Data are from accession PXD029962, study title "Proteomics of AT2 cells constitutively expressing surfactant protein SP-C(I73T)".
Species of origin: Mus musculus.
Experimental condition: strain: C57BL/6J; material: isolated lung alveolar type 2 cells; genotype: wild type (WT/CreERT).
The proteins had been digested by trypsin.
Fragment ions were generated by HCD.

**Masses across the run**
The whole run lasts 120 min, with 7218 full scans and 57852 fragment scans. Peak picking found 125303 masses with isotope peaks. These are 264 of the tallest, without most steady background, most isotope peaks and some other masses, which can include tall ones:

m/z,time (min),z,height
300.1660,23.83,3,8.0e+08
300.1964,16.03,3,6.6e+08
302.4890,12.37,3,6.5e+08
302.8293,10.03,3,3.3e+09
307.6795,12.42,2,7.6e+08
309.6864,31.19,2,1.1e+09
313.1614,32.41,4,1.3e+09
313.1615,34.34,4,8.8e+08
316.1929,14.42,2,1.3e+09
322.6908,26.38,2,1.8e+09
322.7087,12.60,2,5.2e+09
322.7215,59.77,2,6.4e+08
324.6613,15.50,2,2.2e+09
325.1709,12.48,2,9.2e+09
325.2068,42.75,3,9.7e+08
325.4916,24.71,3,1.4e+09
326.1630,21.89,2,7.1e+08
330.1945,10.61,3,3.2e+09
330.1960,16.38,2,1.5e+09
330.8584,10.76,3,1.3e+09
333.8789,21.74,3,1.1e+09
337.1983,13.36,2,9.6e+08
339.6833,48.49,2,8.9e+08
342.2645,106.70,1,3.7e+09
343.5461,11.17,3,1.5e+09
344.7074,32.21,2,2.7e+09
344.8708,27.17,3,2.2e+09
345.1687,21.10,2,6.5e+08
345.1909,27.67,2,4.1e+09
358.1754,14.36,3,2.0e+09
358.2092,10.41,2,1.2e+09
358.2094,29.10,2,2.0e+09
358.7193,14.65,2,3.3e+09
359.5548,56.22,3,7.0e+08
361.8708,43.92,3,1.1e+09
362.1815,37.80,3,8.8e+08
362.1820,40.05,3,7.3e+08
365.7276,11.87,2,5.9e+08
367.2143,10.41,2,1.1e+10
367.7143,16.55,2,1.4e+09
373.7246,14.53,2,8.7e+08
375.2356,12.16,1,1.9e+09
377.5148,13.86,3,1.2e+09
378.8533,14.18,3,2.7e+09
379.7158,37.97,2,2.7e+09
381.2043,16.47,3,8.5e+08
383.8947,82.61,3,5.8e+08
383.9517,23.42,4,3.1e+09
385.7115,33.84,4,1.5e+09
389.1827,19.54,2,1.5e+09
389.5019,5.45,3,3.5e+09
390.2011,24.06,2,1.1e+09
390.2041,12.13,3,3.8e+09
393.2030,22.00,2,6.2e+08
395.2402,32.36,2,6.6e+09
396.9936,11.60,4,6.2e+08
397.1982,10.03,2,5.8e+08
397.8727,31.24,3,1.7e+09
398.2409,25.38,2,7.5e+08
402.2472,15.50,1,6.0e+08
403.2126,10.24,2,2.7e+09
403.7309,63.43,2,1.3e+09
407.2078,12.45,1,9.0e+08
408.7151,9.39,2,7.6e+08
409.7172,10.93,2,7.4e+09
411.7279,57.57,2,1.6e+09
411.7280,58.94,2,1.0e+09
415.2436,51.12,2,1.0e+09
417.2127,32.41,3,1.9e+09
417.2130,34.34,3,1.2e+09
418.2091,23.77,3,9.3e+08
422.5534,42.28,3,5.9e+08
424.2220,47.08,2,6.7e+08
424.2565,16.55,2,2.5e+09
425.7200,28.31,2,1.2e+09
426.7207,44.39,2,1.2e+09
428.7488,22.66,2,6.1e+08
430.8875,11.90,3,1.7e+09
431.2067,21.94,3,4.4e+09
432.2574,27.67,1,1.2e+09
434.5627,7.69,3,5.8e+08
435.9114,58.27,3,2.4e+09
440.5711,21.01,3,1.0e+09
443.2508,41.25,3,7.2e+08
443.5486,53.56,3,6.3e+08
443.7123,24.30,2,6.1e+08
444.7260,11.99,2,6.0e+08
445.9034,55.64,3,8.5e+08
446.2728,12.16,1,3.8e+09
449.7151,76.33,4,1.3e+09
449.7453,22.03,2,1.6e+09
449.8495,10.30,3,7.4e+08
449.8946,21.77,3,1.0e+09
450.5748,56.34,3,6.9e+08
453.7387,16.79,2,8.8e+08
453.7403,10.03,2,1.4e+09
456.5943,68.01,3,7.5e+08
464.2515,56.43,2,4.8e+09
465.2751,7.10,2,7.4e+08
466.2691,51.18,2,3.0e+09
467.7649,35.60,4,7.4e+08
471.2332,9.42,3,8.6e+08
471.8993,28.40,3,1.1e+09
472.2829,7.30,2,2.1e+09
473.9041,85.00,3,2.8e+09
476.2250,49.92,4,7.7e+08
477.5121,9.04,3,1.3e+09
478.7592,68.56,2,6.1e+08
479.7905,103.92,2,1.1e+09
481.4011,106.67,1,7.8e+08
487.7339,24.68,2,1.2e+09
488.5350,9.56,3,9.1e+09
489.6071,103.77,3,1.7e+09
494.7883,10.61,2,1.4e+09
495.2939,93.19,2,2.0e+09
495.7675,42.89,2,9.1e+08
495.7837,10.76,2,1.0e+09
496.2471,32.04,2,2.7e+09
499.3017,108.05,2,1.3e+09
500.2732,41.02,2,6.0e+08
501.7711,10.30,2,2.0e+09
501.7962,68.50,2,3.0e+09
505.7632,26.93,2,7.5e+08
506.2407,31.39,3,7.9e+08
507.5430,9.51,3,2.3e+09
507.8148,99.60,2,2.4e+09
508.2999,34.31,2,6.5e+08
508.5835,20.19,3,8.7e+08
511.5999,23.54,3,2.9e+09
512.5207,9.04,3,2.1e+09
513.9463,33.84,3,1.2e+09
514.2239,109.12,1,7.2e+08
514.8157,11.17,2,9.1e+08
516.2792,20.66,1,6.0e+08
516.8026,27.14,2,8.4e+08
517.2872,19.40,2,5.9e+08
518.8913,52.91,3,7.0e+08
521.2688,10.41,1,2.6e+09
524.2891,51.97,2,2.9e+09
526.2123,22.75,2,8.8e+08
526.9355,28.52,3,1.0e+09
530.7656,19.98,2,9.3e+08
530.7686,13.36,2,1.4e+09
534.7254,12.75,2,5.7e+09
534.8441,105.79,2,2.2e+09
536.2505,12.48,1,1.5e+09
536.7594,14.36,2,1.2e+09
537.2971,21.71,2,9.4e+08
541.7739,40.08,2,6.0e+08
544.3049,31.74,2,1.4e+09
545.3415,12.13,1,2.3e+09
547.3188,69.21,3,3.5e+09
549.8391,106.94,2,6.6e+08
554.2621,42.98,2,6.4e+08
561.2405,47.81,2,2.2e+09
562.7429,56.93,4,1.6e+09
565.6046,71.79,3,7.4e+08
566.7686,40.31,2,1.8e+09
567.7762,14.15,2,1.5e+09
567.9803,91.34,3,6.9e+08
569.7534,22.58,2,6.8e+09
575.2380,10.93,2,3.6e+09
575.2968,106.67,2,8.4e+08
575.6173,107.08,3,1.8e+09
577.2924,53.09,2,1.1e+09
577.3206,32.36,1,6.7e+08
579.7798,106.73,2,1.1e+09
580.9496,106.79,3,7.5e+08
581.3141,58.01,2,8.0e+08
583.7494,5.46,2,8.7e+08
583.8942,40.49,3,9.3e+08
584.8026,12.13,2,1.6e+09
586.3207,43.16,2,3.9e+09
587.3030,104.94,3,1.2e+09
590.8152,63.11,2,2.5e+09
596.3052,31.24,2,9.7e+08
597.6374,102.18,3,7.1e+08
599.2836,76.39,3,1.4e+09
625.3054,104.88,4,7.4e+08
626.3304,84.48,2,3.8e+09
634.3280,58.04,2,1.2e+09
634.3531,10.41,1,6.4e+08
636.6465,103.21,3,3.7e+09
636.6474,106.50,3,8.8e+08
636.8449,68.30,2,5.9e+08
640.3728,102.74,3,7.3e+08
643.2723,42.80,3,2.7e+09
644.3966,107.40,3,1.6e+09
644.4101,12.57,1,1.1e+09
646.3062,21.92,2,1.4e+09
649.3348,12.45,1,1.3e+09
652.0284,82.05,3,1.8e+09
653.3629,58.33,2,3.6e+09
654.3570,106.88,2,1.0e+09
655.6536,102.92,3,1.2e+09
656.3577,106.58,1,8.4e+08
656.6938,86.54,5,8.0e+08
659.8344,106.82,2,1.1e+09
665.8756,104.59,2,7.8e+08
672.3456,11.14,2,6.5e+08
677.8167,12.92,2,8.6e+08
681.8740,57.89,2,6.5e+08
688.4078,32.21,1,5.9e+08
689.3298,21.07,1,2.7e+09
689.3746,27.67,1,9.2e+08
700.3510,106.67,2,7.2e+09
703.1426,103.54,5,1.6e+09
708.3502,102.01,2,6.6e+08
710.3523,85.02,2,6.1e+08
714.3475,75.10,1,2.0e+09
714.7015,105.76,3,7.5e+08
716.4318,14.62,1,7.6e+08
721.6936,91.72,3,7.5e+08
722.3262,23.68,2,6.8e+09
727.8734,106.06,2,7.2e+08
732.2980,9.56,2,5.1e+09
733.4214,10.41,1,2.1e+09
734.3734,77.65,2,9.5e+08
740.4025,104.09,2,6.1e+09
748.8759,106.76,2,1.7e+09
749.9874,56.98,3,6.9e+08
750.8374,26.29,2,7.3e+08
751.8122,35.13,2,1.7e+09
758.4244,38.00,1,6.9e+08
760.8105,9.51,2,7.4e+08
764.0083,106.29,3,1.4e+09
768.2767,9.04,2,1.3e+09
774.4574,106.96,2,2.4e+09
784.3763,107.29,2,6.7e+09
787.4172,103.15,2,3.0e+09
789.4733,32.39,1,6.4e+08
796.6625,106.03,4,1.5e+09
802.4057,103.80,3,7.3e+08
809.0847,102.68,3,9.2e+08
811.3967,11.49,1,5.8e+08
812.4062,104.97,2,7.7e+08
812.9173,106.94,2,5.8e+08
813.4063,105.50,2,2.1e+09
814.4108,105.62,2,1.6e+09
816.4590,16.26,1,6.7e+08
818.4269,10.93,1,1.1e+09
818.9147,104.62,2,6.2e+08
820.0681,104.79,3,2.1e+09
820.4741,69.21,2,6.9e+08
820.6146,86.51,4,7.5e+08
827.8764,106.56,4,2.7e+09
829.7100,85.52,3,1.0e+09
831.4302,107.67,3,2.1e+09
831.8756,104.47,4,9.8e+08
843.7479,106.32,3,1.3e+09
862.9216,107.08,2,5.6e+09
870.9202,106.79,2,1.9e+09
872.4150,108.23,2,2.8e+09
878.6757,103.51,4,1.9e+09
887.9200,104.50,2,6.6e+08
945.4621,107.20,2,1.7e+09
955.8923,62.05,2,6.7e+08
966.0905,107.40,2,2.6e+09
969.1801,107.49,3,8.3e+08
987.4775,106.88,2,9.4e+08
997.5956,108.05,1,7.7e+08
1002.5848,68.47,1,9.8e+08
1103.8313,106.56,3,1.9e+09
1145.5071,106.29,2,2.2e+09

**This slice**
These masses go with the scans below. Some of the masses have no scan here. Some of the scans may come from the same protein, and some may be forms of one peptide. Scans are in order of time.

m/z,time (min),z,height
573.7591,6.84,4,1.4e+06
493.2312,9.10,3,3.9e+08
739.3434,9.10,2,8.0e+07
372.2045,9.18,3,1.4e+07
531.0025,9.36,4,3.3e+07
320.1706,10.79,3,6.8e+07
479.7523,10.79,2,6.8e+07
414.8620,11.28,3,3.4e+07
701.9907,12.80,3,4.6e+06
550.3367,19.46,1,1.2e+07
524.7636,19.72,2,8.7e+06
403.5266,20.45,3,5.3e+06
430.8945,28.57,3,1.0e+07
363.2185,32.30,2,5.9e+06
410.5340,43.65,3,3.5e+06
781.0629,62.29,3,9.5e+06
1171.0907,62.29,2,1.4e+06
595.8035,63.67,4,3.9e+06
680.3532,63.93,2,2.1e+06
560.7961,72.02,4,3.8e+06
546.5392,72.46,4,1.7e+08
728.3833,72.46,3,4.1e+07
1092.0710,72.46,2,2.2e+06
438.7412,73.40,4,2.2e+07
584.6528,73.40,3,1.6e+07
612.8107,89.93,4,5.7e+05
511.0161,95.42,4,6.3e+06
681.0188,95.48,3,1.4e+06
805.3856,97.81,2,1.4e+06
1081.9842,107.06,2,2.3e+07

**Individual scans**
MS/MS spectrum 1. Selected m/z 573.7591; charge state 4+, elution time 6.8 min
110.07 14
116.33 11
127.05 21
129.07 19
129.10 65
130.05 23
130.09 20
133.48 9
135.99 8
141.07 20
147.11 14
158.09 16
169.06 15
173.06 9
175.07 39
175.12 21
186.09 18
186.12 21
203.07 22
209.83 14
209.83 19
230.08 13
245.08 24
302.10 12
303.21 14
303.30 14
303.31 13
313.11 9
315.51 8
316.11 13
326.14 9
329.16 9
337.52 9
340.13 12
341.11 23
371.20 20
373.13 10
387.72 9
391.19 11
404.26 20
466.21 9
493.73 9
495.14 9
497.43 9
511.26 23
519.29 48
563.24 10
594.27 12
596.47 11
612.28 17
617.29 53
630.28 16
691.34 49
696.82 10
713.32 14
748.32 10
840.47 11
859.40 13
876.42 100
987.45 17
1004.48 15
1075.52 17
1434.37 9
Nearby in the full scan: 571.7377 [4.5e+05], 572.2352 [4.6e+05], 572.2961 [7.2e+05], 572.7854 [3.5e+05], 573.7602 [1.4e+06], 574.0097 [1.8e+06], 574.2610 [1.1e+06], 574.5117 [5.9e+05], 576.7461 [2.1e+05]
Peak annotations: internal GA (129.07) | y1-18 (129.10) | y1-17 (130.09) | y1 (147.11) | internal QG-28 (158.09) | internal GD (173.06) | a2 (175.07) | internal QG (186.09) | internal GK (186.12) | b2 (203.07) | internal GGD (230.08) | internal DE (245.08) | internal GDE (302.10) | internal DEA (316.11) | internal GDEA (373.13) | y3 (404.26) | y9-18^2+ (493.73) | y4 (519.29) | y11-17^2+ (594.27) | b8-18 (612.28) | y5-17 (617.29) | b8 (630.28) | y6 (691.34) | b9-18 (713.32) | b10 (859.40) | y8 (876.42) | y9-17 (987.45) | y9 (1004.48) | y10 (1075.52)
Shortlist: {"DSGKGGAGTQGGDEAQGQGDDRTK": "90%"}
From: E3 ubiquitin-protein ligase TRIM56 (Trim56, Q80VI1)

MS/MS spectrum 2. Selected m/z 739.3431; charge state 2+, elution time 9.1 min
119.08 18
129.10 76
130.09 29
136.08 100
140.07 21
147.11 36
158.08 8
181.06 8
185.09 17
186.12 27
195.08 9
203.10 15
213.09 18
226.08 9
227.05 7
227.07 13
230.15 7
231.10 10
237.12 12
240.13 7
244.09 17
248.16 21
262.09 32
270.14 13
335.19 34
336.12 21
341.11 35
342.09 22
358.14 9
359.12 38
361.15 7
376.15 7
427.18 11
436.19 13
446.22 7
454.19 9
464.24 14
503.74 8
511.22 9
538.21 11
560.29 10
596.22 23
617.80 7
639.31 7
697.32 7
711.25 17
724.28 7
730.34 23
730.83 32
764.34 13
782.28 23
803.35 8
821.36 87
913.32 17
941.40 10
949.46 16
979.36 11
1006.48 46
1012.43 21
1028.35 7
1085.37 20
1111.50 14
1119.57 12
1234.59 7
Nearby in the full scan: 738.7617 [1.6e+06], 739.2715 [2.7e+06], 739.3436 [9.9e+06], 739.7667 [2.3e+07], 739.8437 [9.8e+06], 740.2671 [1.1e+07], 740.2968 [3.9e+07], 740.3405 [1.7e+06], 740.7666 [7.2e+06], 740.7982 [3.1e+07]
Peak annotations: y1-18 (129.10) | y1-17 (130.09) | y1 (147.11) | internal GK (186.12) | b2-18 (226.08) | b2-17 (227.07) | y2-18 (230.15) | b2 (244.09) | y2 (248.16) | y3 (335.19) | b3-18 (341.11) | b3-17 (342.09) | internal GGNE (358.14) | b3 (359.12) | y4-18 (446.22) | b4-18 (454.19) | y4 (464.24) | y10^2+ (503.74) | b5-18 (511.22) | y11^2+ (560.29) | y12^2+ (617.80) | b6-18 (639.31) | precursor-18^2+ (730.34) | precursor-17^2+ (730.83) | y7 (764.34) | y8-18 (803.35) | y8 (821.36) | y9 (949.46) | y10 (1006.48) | y11 (1119.57) | y12 (1234.59)
Shortlist: {"QDDLGKGGNEESTK": "99%"}
From: Superoxide dismutase [Cu-Zn] (Sod1, P08228)

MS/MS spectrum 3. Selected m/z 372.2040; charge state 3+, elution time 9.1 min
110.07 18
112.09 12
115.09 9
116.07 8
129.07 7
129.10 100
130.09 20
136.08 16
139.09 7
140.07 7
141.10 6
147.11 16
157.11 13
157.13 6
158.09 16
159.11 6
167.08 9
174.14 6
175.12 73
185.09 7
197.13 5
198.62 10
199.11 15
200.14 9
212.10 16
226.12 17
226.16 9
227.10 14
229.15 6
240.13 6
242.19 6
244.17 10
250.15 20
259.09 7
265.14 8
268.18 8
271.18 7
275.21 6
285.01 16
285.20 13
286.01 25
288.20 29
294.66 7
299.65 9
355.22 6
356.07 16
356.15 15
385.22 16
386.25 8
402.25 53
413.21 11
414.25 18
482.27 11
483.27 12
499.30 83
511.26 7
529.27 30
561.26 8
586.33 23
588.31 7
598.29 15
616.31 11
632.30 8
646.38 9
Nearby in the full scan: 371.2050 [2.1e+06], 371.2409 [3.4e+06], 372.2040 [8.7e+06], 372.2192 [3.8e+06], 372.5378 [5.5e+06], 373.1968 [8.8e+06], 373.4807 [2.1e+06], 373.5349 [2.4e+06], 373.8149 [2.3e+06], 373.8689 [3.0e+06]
Peak annotations: R-17 immonium (112.09) | y1-18 (157.11) | y1-17 (158.09) | internal SP-18 (167.08) | y1 (175.12) | internal SP (185.09) | b3-18^2+ (198.62) | internal PN (212.10) | y4^2+ (250.15) | b4^2+ (265.14) | b2-17 (268.18) | y2-17 (271.18) | b2 (285.20) | y2 (288.20) | b5-18^2+ (299.65) | y3-17 (385.22) | a3 (386.25) | y3 (402.25) | b3 (414.25) | y4-17 (482.27) | y4 (499.30) | b4-18 (511.26) | b4 (529.27) | y5 (586.33) | a5 (588.31) | b5-18 (598.29) | b5 (616.31)
Shortlist: {"RKEDSPNLR": "99%"}
From: Glutathione S-transferase omega-1 (Gsto1, O09131)

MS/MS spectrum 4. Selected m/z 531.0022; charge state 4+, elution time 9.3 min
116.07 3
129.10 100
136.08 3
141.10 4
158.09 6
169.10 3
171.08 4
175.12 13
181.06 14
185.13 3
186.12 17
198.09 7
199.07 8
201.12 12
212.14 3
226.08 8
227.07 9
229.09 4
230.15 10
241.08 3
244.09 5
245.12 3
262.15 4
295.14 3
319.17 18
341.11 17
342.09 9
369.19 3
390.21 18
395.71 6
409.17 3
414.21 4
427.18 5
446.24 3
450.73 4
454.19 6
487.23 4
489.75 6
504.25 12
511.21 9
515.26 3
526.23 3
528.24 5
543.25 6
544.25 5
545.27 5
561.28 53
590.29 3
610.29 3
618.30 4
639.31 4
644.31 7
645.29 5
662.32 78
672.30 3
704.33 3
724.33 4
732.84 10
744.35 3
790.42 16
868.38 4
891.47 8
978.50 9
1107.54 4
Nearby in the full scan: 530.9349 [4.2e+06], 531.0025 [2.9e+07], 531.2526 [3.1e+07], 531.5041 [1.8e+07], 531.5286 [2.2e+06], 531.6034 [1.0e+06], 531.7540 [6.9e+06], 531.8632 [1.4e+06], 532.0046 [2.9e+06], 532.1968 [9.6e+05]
Relative to scan 2, this peptide measures about 643.31 Da heavier. Shared peaks include scan 2's b2. Moved by the same mass: scan 2's y1 to 790.42 (y8 here), y2 to 891.47 (y9 here), y3 to 978.50 (y10 here), y4 to 1107.54 (y11 here).
Peak annotations: y1-17 (158.09) | y1 (175.12) | internal GK (186.12) | internal TK-18 (212.14) | b2-18 (226.08) | b2-17 (227.07) | internal GGN (229.09) | internal TK (230.15) | b2 (244.09) | y2-17 (245.12) | y2 (262.15) | y3 (319.17) | b3-18 (341.11) | b3-17 (342.09) | y4 (390.21) | y8^2+ (395.71) | y9^2+ (446.24) | b4-18 (454.19) | b14^3+ (487.23) | y10^2+ (489.75) | y5 (504.25) | b5-18 (511.21) | y6-17 (544.25) | y11-18^2+ (545.27) | y6 (561.28) | b6-18 (639.31) | y7-18 (644.31) | y7-17 (645.29) | y7 (662.32) | y14^2+ (704.33) | y15^2+ (732.84) | y8 (790.42) | b9-17 (868.38) | y9 (891.47) | y10 (978.50) | y11 (1107.54)
Shortlist: {"QDDLGKGGNEESTKTGNAGSR": "99%"}
From: Superoxide dismutase [Cu-Zn] (Sod1, P08228)

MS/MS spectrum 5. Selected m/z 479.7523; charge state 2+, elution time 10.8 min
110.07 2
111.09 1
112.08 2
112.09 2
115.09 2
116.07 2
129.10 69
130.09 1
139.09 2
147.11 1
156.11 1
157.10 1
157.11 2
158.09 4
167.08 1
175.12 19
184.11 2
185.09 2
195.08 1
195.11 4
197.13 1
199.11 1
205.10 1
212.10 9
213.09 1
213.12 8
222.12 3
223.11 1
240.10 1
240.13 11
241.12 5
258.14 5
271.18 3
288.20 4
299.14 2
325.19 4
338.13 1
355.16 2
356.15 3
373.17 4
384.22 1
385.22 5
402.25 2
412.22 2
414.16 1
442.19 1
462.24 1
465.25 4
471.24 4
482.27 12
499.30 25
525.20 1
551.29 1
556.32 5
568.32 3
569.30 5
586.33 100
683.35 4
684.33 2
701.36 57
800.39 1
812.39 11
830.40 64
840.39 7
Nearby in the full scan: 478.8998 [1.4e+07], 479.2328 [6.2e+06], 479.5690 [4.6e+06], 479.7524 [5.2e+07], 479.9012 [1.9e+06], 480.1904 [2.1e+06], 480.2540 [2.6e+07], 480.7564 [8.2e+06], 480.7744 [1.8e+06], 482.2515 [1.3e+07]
Relative to scan 3, the neutral mass is about 156.10 Da lighter. Recurring here: that scan's y1, y2, y3, y4 and y5. Shifted by that mass: scan 3's b3 to 258.14 (b2 here), b4 to 373.17 (b3 here).
Peak annotations: R-17 immonium (112.09) | internal SP-28 (157.10) | y1-18 (157.11) | y1-17 (158.09) | internal SP-18 (167.08) | y1 (175.12) | internal PN-28 (184.11) | internal SP (185.09) | internal PN (212.10) | b2-18 (240.13) | b2-17 (241.12) | b2 (258.14) | y2-17 (271.18) | y2 (288.20) | internal SPN (299.14) | internal PNL (325.19) | b3-18 (355.16) | b3-17 (356.15) | b3 (373.17) | y3-17 (385.22) | y3 (402.25) | internal SPNL (412.22) | internal DSPN (414.16) | b4-18 (442.19) | precursor-17^2+ (471.24) | y4-17 (482.27) | y4 (499.30) | y5-18 (568.32) | y5-17 (569.30) | y5 (586.33) | y6-18 (683.35) | y6-17 (684.33) | y6 (701.36) | y7-18 (812.39) | y7 (830.40)
Shortlist: {"KEDSPNLR": "99%"}
From: Glutathione S-transferase omega-1 (Gsto1, O09131)

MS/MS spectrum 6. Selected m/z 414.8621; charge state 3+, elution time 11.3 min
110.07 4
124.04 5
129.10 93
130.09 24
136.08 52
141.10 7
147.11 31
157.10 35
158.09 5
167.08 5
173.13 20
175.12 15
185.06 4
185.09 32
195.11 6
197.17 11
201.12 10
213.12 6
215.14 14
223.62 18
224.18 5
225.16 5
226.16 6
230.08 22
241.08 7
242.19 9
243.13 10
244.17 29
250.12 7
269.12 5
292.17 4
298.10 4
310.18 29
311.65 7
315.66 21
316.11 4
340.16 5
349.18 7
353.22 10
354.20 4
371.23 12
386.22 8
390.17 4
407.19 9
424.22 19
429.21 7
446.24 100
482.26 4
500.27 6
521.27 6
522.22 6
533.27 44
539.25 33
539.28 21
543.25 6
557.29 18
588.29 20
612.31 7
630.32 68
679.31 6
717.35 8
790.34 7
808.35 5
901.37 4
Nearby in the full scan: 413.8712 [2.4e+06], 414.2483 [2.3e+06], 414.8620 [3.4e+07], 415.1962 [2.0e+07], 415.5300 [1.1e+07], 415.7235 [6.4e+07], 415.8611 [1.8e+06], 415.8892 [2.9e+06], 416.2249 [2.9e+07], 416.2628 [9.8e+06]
Peak annotations: y1-18 (129.10) | y1-17 (130.09) | Y immonium (136.08) | y1 (147.11) | b2-18 (224.18) | b2-17 (225.16) | b2 (242.19) | y2-18 (292.17) | internal EEG-18 (298.10) | y2 (310.18) | internal EEG (316.11) | b3-18 (353.22) | b3-17 (354.20) | b3 (371.23) | y3-17 (407.19) | y3 (424.22) | b4-18 (482.26) | b4 (500.27) | y4-17 (522.22) | y4 (539.25) | b5-18 (539.28) | b5 (557.29) | y6-64 (679.31) | y7-64 (808.35)
Shortlist: {"KLEEGM[Oxidation]DNYK": "99%"}
From: Glutathione S-transferase omega-1 (Gsto1, O09131)

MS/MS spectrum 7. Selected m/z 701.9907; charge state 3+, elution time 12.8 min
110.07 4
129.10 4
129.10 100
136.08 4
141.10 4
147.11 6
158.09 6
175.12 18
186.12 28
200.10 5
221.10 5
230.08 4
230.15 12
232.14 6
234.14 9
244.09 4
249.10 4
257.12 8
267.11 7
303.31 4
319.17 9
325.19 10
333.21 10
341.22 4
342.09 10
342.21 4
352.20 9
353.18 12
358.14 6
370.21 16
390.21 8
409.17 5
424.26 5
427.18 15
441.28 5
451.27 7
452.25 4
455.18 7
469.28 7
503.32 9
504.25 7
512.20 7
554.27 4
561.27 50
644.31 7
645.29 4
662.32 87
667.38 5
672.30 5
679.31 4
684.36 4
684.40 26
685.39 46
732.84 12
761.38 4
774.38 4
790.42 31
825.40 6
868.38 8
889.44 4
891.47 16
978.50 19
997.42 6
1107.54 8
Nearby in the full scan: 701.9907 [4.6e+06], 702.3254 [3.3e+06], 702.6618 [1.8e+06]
Relative to scan 4, the neutral mass is about 17.03 Da lighter. Recurring here: that scan's y5, y6, y7, y8, y9, y10, y11 and y15^2+.
Peak annotations: y1-17 (158.09) | y1 (175.12) | internal GK (186.12) | internal TK (230.15) | internal NE (244.09) | y3 (319.17) | b3 (342.09) | internal GGNE (358.14) | y4 (390.21) | a4 (427.18) | b4 (455.18) | y5 (504.25) | b5 (512.20) | y11^2+ (554.27) | y6 (561.27) | y7-18 (644.31) | y7-17 (645.29) | y7 (662.32) | b7-18 (679.31) | y15^2+ (732.84) | y8 (790.42) | y17^2+ (825.40) | b9 (868.38) | y9 (891.47) | y10 (978.50) | b10 (997.42) | y11 (1107.54)
Shortlist: {"[Gln->pyro-Glu]-QDDLGKGGNEESTKTGNAGSR": "99%"}
From: Superoxide dismutase [Cu-Zn] (Sod1, P08228)

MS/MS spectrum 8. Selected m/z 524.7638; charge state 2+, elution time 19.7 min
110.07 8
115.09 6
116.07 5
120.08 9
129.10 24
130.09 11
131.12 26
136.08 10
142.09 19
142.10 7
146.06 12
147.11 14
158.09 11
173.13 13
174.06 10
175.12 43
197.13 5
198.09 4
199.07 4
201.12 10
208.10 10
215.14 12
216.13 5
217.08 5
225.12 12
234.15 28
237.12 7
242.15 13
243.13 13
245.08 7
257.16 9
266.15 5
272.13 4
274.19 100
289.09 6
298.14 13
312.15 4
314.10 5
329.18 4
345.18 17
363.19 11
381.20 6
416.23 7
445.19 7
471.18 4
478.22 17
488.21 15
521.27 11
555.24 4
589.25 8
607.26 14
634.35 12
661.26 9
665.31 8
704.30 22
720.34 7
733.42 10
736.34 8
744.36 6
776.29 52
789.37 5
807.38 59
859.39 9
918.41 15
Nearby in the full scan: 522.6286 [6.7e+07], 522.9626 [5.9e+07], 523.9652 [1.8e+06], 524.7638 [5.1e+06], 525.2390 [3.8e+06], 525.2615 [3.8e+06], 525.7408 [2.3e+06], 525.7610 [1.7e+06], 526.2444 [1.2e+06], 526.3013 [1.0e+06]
Peak annotations: y1-18 (129.10) | y1-17 (130.09) | y1 (147.11) | y2-18 (216.13) | b2-17 (225.12) | y2 (234.15) | b2 (242.15) | b3-17 (312.15) | b3 (329.18) | y3-18 (345.18) | y3 (363.19) | internal SLED (445.19) | y4 (478.22) | y5-18 (589.25) | y5 (607.26) | y6 (720.34) | y7-18 (789.37) | y7 (807.38) | y8-17 (918.41)
Shortlist: {"IQSLEDESK": "99%"}
From: Melanoma inhibitory activity protein 2 (Mia2, Q91ZV0)

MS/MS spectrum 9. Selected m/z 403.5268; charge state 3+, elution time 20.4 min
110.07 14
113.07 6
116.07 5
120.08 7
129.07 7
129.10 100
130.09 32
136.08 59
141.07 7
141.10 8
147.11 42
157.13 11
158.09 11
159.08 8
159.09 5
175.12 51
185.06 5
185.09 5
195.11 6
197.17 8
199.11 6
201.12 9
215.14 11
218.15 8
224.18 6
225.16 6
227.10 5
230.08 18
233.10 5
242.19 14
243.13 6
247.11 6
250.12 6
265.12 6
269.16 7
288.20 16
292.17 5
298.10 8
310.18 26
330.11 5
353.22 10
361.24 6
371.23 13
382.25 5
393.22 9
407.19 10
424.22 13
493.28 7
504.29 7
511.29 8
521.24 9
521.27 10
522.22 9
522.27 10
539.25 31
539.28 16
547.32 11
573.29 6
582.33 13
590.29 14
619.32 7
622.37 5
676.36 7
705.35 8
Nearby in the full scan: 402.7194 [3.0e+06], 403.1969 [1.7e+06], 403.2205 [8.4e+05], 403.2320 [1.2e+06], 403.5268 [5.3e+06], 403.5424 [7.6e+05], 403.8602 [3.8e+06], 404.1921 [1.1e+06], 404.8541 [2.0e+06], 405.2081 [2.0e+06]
Against scan 6, the neutral mass is about 34.01 Da lighter. Recurring here: scan 6's b2, b3, y1, y2, y3 and y4.
Peak annotations: y1-18 (129.10) | y1-17 (130.09) | Y immonium (136.08) | y1 (147.11) | b2-18 (224.18) | b2-17 (225.16) | b2 (242.19) | y2-18 (292.17) | internal EE[Dehydrated]G (298.10) | y2 (310.18) | b3-18 (353.22) | b3 (371.23) | y3-17 (407.19) | y3 (424.22) | a5 (511.29) | y4-18 (521.24) | b5-18 (521.27) | y4-17 (522.22) | y4 (539.25) | b5 (539.28)
Shortlist: {"KLEE[Dehydrated]GMDNYK": "75%", "KLE[Dehydrated]EGMDNYK": "10%"}
The peaks do not settle the modification site.
From: Glutathione S-transferase omega-1 (Gsto1, O09131)

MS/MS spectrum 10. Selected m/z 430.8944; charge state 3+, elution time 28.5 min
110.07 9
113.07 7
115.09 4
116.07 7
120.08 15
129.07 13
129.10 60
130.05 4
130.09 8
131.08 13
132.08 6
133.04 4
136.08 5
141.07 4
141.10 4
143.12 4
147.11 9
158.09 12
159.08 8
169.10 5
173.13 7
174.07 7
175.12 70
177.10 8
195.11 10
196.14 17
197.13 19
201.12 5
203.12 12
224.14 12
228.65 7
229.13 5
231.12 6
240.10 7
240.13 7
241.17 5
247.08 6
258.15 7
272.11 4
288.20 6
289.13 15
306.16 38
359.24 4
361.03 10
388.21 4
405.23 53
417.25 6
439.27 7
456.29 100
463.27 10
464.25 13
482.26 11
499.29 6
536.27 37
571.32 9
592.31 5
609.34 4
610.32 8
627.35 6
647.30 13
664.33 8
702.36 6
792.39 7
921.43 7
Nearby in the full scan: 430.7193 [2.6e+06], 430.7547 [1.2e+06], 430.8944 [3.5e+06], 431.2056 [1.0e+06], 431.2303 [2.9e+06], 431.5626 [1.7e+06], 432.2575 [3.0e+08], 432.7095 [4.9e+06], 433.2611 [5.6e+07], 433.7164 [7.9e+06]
Peak annotations: y1-17 (158.09) | y1 (175.12) | b2-18 (224.14) | y2-17 (289.13) | y2 (306.16) | y3-17 (388.21) | y3 (405.23) | b4-17 (482.26) | b4 (499.29) | y4 (536.27) | b5-18 (609.34) | b5-17 (610.32) | b5 (627.35) | y5-17 (647.30) | y5 (664.33) | y6 (792.39) | y7 (921.43)
Shortlist: {"QLKEQQMVMR": "99%"}
From: Protein transport protein Sec61 subunit alpha isoform 1 (Sec61a1, P61620) (or a close relative)

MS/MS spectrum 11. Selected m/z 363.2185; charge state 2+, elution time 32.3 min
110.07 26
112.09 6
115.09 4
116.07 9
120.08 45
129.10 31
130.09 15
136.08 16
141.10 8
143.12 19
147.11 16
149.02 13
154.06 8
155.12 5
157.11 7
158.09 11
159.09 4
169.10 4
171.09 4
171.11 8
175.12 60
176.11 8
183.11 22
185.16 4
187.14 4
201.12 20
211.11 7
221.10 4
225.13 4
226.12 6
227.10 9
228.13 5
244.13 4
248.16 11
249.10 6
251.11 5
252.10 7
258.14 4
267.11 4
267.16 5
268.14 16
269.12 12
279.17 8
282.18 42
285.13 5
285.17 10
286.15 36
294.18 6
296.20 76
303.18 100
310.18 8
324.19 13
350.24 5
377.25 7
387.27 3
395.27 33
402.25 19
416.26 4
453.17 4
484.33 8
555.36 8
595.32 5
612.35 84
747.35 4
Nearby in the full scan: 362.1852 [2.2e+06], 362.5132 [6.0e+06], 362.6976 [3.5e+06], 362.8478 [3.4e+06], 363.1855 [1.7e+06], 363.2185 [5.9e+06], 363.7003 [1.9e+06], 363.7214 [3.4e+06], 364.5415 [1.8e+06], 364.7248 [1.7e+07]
Peak annotations: -
Shortlist: unidentified

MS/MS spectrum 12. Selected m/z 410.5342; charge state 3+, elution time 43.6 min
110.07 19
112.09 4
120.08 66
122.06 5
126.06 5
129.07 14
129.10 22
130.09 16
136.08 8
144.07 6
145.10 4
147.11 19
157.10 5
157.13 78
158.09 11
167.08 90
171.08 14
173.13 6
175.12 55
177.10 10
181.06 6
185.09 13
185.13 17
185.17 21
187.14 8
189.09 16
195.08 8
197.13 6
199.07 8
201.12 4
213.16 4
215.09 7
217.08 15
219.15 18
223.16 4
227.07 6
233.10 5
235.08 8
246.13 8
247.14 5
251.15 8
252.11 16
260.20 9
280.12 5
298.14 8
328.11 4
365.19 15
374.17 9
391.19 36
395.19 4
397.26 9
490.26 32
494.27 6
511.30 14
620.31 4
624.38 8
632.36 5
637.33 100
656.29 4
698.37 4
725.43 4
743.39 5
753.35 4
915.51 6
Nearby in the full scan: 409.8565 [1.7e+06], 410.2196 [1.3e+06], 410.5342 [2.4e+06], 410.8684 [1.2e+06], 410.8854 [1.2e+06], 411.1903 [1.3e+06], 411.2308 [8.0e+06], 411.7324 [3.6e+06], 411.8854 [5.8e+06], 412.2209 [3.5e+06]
Peak annotations: H immonium (110.07) | y1-18 (129.10) | y1-17 (130.09) | y1 (147.11) | a2 (233.10) | y2 (260.20) | y3 (397.26) | y4-17 (494.27) | y4 (511.30) | y5 (624.38) | y6 (725.43)
Shortlist: {"EMEDTLNHLK": "90%"}
From: Insulin-like growth factor-binding protein 3 (Igfbp3, P47878)

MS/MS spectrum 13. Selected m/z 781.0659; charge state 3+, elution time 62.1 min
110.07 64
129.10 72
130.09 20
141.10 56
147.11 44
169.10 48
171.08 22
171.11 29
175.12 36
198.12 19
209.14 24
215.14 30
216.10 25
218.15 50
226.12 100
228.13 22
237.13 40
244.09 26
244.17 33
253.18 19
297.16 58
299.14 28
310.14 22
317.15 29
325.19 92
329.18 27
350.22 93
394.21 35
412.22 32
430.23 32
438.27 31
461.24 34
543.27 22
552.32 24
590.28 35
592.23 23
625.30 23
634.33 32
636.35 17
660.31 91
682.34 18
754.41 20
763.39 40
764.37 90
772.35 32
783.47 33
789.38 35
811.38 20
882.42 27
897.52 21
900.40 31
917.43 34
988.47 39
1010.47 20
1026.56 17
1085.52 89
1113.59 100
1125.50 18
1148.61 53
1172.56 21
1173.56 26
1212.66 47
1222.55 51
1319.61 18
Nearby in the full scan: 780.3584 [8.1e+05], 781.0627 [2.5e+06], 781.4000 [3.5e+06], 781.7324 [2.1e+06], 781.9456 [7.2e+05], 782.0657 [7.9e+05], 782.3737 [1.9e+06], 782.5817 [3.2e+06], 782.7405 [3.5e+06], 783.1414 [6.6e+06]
Peak annotations: y1-18 (129.10) | y1-17 (130.09) | y1 (147.11) | b2 (171.11) | y2 (218.15) | internal APQ (297.16) | internal GSTA (317.15) | internal PQV (325.19) | y3-18 (329.18) | b5-18 (412.22) | b5 (430.23) | internal PQVL (438.27) | y4 (461.24) | y10^2+ (543.27) | internal PQVLN (552.32) | y5 (590.28) | internal PAQQAE (625.30) | b8 (754.41) | y7-17 (772.35) | y7 (789.38) | y8-17 (900.40) | y8 (917.43) | y9 (988.47) | y10 (1085.52) | y11 (1172.56) | y11 isotope (1173.56)
Shortlist: {"LGSTAPQVLNTSSPAQQAENEAK": "99%"}
From: NSFL1 cofactor p47 (Nsfl1c, Q9CZ44)

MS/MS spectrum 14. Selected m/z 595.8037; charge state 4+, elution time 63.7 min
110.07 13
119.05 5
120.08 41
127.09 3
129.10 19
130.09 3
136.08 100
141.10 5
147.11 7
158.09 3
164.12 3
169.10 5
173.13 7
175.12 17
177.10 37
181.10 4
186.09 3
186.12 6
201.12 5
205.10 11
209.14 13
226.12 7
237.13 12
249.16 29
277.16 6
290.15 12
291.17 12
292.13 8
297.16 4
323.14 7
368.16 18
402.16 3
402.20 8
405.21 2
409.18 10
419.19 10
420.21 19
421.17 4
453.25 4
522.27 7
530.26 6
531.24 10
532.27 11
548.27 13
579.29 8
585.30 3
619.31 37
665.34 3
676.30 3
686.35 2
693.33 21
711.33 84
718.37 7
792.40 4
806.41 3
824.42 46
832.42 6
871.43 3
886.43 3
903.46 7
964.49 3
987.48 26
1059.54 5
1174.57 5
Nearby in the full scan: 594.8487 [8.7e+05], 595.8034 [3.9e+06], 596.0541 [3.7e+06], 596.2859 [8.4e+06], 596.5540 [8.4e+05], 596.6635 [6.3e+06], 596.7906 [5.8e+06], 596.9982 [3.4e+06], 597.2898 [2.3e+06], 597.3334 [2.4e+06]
Peak annotations: -
Shortlist: none found

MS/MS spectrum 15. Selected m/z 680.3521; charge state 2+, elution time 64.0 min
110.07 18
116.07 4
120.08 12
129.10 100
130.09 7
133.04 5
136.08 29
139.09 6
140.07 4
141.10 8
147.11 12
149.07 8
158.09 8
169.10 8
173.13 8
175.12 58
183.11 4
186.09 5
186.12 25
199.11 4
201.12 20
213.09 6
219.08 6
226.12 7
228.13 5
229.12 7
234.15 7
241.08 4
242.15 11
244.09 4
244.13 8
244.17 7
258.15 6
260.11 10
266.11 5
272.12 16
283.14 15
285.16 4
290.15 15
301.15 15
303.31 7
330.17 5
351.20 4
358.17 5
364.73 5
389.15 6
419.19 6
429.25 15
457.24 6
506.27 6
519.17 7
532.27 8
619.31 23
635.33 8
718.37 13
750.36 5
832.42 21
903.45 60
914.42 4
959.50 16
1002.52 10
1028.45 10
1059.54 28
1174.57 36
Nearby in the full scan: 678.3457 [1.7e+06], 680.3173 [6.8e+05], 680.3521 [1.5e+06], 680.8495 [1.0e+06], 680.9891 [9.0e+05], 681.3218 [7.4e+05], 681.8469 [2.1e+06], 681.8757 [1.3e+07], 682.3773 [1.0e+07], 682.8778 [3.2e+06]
Peak annotations: y1-17 (158.09) | b2-17 (169.10) | internal SI-28 (173.13) | y1 (175.12) | internal SI-18 (183.11) | internal AN (186.09) | b2 (186.12) | internal SI (201.12) | internal GVA (228.13) | internal KD (244.13) | internal DGV (272.12) | b3-18 (283.14) | internal VAN (285.16) | y2 (290.15) | b3 (301.15) | internal SIE (330.17) | b4 (358.17) | y3 (419.19) | a5 (429.25) | b5 (457.24) | y4 (532.27) | y5 (619.31) | y6 (718.37) | y7 (832.42) | y8 (903.45) | y9 (1002.52) | y10 (1059.54) | y11 (1174.57)
Shortlist: {"GKDGVANVSIEDR": "99%"}
From: Superoxide dismutase [Cu-Zn] (Sod1, P08228)

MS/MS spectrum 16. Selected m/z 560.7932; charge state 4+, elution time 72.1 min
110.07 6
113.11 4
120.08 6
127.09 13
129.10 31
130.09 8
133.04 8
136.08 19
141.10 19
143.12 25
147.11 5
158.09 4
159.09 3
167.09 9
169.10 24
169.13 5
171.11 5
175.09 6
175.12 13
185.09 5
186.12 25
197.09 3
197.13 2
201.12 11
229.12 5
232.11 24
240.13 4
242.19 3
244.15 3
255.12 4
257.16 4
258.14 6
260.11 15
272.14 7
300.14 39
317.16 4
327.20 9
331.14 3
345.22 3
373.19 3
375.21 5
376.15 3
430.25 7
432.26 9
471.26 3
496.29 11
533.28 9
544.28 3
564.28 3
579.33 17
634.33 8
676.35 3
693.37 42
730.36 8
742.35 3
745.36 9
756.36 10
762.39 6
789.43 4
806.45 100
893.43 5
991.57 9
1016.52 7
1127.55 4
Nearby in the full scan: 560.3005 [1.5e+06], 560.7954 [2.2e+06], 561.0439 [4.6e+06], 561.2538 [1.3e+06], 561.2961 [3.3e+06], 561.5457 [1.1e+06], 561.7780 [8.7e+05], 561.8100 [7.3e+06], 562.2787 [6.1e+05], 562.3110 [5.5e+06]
Peak annotations: H immonium (110.07) | F immonium (120.08) | y1-18 (129.10) | y1-17 (130.09) | C(cam) immonium (133.04) | a2 (143.12) | y1 (147.11) | b2 (171.11) | y2-18 (257.16) | y2-17 (258.14) | b3 (331.14) | y5^2+ (373.19) | y9-17^2+ (564.28) | y5 (745.36) | y8 (1016.52) | y9-17 (1127.55)
Shortlist: {"AVC[Carbamidomethyl]VLKGDGPVQGTIH[Carbamidomethyl]FEQK": "35%", "AVC[Carbamidomethyl]VLKGDGPVQGTIHFE[Carbamidomethyl]QK": "5%", "something unlisted": "60%"}
The peaks do not settle the modification site.
From: Superoxide dismutase [Cu-Zn] (Sod1, P08228), if the peptide is right

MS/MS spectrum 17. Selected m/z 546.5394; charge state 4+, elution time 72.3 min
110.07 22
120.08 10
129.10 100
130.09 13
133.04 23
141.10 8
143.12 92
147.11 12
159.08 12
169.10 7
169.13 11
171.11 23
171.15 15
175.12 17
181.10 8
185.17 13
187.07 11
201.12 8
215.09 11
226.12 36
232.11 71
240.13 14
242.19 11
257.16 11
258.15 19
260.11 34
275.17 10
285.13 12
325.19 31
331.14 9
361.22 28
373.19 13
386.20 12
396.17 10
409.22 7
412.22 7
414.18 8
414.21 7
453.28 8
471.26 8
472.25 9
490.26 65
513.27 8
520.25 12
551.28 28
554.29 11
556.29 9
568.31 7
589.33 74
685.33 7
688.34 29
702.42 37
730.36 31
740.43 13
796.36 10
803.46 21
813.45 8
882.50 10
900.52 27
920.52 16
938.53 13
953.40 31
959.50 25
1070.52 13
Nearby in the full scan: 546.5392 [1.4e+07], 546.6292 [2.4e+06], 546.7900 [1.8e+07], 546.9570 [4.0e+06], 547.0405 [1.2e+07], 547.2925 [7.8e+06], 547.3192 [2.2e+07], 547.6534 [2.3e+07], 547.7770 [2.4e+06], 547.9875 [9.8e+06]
Peak annotations: H immonium (110.07) | F immonium (120.08) | y1-18 (129.10) | y1-17 (130.09) | C(cam) immonium (133.04) | a2 (143.12) | y1 (147.11) | b2 (171.11) | y2-18 (257.16) | y2-17 (258.15) | y2 (275.17) | internal PVQ (325.19) | b3 (331.14) | internal C[Carbamidomethyl]VL (373.19) | y3-18 (386.20) | internal HFE-18 (396.17) | internal GTIH (409.22) | internal HFE (414.18) | y4 (551.28) | y5 (688.34) | y8 (959.50) | y9-17 (1070.52)
Shortlist: {"AVC[Carbamidomethyl]VLKGDGPVQGTIHFEQK": "90%"}
From: Superoxide dismutase [Cu-Zn] (Sod1, P08228)
Probable second peptide in the scan: KVPQVSTPTLVEVSR/3 at m/z 547.32, with y1 (175.12) | y3 (361.22) | b4 (453.28) | y4 (490.26) | y5 (589.33) | y6 (702.42) | b7 (740.43) | y7 (803.46) | y8 (900.52) | b9 (938.53)

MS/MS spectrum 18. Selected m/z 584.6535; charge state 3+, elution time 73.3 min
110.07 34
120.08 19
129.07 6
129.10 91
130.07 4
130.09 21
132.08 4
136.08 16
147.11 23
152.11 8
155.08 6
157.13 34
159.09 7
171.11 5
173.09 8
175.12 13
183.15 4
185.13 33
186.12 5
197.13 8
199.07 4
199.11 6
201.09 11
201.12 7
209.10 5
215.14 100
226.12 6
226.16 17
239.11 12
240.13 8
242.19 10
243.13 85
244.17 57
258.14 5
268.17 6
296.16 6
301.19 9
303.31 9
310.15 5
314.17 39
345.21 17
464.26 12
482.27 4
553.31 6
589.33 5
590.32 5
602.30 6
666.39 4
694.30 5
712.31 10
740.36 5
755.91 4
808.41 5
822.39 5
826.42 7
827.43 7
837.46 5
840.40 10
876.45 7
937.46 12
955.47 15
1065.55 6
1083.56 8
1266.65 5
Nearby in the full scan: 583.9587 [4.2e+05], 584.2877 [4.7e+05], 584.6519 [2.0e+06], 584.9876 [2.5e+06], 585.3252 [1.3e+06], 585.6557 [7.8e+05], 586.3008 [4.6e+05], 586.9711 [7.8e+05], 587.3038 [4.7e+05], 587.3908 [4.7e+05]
Peak annotations: H immonium (110.07) | y1-18 (129.10) | y1-17 (130.09) | y1 (147.11) | internal AL-28 (157.13) | internal TP-28 (171.11) | internal EA-28 (173.09) | internal AL (185.13) | internal TP (199.11) | internal EA (201.09) | internal AH (209.10) | a2 (215.14) | y2-18 (226.16) | internal HT (239.11) | internal KE-18 (240.13) | internal LK (242.19) | b2 (243.13) | y2 (244.17) | internal KE (258.14) | b3-18 (296.16) | internal AHT (310.15) | b3 (314.17) | y3 (345.21) | y4-18 (464.26) | y4 (482.27) | y5 (553.31) | y10-17^2+ (590.32) | y6 (666.39) | y7-18 (808.41) | y7 (826.42) | y7 isotope (827.43) | y8-18 (937.46) | y8 (955.47) | y9-18 (1065.55) | y9 (1083.56)
Shortlist: {"LEALELKEC[Carbamidomethyl]LAHTPK": "99%"}
From: Glutathione S-transferase omega-1 (Gsto1, O09131)

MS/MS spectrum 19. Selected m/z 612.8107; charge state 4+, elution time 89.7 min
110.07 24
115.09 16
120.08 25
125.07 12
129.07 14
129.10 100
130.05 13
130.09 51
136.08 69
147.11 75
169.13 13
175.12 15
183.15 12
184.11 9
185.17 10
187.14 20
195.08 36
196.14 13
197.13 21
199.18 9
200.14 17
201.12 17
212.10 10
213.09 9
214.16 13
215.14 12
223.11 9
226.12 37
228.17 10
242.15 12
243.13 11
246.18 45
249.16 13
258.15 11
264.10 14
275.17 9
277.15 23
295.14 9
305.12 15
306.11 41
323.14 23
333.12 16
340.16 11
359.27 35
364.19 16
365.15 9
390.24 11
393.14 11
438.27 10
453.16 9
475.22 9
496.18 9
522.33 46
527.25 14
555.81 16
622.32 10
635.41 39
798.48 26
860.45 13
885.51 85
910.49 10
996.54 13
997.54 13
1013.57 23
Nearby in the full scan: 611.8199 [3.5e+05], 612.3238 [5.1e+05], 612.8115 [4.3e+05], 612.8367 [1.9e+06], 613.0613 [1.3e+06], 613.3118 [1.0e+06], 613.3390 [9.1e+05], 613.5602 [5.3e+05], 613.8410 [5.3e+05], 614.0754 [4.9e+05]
Peak annotations: y1-18 (129.10) | y1-17 (130.09) | y1 (147.11) | a2 (214.16) | b2 (242.15) | y2-17 (258.15) | y2 (275.17) | y7 (860.45)
Shortlist: {"QLLQETEMMKEQVNDLDKQK": "60%", "something unlisted": "40%"}
From: Melanoma inhibitory activity protein 2 (Mia2, Q91ZV0), if the peptide is right
Probable second peptide in the scan: NPQSYLYLVK/2 at m/z 612.84, with b2 (212.10) | y2 (246.18) | b3 (340.16) | y3 (359.27) | y4 (522.33) | y5 (635.41) | y6 (798.48) | y7 (885.51) | y8 (1013.57)

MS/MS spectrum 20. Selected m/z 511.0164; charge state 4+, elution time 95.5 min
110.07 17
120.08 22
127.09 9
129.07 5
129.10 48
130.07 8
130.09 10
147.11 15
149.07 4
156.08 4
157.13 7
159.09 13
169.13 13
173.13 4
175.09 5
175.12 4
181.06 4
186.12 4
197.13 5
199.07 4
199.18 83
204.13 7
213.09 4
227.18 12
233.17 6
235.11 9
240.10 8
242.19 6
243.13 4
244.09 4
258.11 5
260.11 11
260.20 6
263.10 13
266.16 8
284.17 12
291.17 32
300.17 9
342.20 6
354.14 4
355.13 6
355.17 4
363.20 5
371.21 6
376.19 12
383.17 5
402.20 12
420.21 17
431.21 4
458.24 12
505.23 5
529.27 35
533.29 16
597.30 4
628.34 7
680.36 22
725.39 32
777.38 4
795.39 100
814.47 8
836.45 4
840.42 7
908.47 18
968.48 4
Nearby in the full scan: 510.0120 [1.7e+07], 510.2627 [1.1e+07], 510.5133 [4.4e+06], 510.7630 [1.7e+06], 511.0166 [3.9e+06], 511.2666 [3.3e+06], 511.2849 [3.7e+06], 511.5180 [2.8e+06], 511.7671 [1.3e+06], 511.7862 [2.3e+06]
Peak annotations: H immonium (110.07) | y1-18 (129.10) | y1-17 (130.09) | y1 (147.11) | W immonium (159.09) | b3-18^2+ (169.13) | b2 (242.19) | y2-18 (266.16) | y2 (284.17) | y7^2+ (363.20) | y3 (371.21) | internal ASSH (383.17) | internal LWM (431.21) | y4 (458.24) | y5 (529.27) | y6 (628.34) | y7 (725.39) | b7 (814.47) | y8 (840.42) | y9 (968.48)
Shortlist: {"LKLWMAAMQQDPVASSHK": "99%"}
From: Glutathione S-transferase omega-1 (Gsto1, O09131)
Probable second peptide in the scan: LIDFLESGK/2 at m/z 511.28, with y2 (204.13) | b2 (227.18) | y3 (291.17) | b3 (342.20) | y4 (420.21) | y5 (533.29) | y6 (680.36) | y7 (795.39) | y8 (908.47)

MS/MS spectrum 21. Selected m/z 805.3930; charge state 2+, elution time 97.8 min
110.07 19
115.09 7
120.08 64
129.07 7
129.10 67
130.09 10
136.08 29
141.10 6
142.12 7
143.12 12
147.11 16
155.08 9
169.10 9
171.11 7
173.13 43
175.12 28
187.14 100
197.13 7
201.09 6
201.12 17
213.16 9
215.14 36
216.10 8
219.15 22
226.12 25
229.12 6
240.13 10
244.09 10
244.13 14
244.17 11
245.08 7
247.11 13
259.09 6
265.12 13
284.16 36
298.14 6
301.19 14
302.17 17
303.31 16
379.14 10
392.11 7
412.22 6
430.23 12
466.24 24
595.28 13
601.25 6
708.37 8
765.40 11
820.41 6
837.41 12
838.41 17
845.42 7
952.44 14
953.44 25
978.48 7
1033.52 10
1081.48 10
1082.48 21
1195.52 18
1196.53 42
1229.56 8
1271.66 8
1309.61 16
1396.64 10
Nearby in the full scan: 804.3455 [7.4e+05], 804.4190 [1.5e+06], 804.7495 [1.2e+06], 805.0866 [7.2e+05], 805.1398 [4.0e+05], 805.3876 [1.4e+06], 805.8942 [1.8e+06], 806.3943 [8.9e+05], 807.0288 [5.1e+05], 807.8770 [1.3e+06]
Peak annotations: F immonium (120.08) | y1 (175.12) | a2 (187.14) | b2-18 (197.13) | b2 (215.14) | b3-18 (284.16) | b3 (302.17) | y4 (466.24) | y5 (595.28) | y6 (708.37) | y7 (837.41) | y8 (952.44) | y9 (1081.48) | y10 (1195.52)
Shortlist: {"TLSINEDEIEGSFR": "99%"}
From: Liprin-beta-2 (Ppfibp2, O35711)

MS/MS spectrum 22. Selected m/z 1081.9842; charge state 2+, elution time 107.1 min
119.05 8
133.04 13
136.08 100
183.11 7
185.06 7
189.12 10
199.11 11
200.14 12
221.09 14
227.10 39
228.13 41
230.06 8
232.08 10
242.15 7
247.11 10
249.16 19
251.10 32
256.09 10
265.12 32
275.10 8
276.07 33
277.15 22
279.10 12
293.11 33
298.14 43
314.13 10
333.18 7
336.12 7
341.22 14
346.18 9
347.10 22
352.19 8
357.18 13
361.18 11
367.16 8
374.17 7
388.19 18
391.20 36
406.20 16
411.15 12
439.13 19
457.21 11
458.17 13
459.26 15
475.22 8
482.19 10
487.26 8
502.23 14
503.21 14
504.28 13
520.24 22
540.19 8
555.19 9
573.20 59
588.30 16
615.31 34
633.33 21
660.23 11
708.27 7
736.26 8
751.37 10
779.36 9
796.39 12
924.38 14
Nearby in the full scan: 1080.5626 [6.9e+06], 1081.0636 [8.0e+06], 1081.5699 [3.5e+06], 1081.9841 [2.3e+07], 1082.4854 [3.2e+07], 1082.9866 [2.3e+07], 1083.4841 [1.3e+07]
Peak annotations: C(cam) immonium (133.04) | Y immonium (136.08) | y2 (189.12) | a2 (265.12) | b2-18 (275.10) | b2 (293.11) | internal PEA (298.14) | internal SPE (314.13) | internal DYG (336.12) | internal LNL (341.22) | internal AC[Carbamidomethyl]D (347.10) | y3 (352.19) | internal LQD (357.18) | b3-18 (388.19) | internal YLN (391.20) | b3 (406.20) | internal C[Carbamidomethyl]DY (439.13) | internal PEAC[Carbamidomethyl] (458.17) | b4-18 (502.23) | b4-17 (503.21) | internal YLNL (504.28) | b4 (520.24) | internal PEAC[Carbamidomethyl]D (573.20) | b5-18 (615.31) | b5 (633.33) | internal PEAC[Carbamidomethyl]DY (736.26) | b6-17 (779.36) | b6 (796.39) | y8 (924.38)
Shortlist: {"EYLNLYLQDSPEAC[Carbamidomethyl]DYGL": "90%"}
From: Glutathione S-transferase omega-1 (Gsto1, O09131)

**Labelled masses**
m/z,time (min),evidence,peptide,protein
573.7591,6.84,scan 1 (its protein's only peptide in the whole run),DSGKGGAGTQGGDEAQGQGDDRTK,Trim56 (rests on one peptide)
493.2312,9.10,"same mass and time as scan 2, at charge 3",QDDLGKGGNEESTK,Sod1
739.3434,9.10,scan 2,QDDLGKGGNEESTK,Sod1
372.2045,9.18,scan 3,RKEDSPNLR,Gsto1
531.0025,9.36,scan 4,QDDLGKGGNEESTKTGNAGSR,Sod1
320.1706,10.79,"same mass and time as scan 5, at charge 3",KEDSPNLR,Gsto1
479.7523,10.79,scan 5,KEDSPNLR,Gsto1
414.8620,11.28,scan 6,KLEEGM[Oxidation]DNYK,Gsto1
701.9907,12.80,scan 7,[Gln->pyro-Glu]-QDDLGKGGNEESTKTGNAGSR,Sod1
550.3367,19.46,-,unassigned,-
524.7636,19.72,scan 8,IQSLEDESK,Mia2
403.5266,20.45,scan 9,KLEE[Dehydrated]GMDNYK (site uncertain),Gsto1
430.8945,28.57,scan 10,QLKEQQMVMR,Sec61a1 (or a close relative)
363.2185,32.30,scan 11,unassigned,-
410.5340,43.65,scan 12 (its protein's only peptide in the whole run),EMEDTLNHLK,Igfbp3 (rests on one peptide)
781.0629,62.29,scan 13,LGSTAPQVLNTSSPAQQAENEAK,Nsfl1c
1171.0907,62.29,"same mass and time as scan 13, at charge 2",LGSTAPQVLNTSSPAQQAENEAK,Nsfl1c
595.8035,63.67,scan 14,unassigned,-
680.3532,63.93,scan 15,GKDGVANVSIEDR,Sod1
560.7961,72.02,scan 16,AVC[Carbamidomethyl]VLKGDGPVQGTIH[Carbamidomethyl]FEQK (only a guess),"Sod1, if the peptide is right"
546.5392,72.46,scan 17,AVC[Carbamidomethyl]VLKGDGPVQGTIHFEQK,Sod1
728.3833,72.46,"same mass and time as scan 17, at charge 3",AVC[Carbamidomethyl]VLKGDGPVQGTIHFEQK,Sod1
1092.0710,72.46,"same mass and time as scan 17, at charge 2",AVC[Carbamidomethyl]VLKGDGPVQGTIHFEQK,Sod1
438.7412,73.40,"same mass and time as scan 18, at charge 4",LEALELKEC[Carbamidomethyl]LAHTPK,Gsto1
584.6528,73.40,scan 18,LEALELKEC[Carbamidomethyl]LAHTPK,Gsto1
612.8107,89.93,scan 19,QLLQETEMMKEQVNDLDKQK (uncertain),"Mia2, if the peptide is right"
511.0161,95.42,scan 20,LKLWMAAMQQDPVASSHK,Gsto1
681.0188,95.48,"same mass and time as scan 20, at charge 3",LKLWMAAMQQDPVASSHK,Gsto1
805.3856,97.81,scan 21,TLSINEDEIEGSFR,Ppfibp2
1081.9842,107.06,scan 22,EYLNLYLQDSPEAC[Carbamidomethyl]DYGL,Gsto1

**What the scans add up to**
- Scans 2, 4, 7, 15 and 17: 4 peptides of Superoxide dismutase [Cu-Zn] (Sod1, P08228). These scans cover residues 5-24, 91-103 and 124-144 of its 154 residues. Scan 16 may belong here too.
- Scans 3, 5, 6, 9, 18, 20 and 22: 6 peptides of Glutathione S-transferase omega-1 (Gsto1, O09131). These scans cover residues 135-143, 152-161, 183-215 and 223-240 of its 240 residues.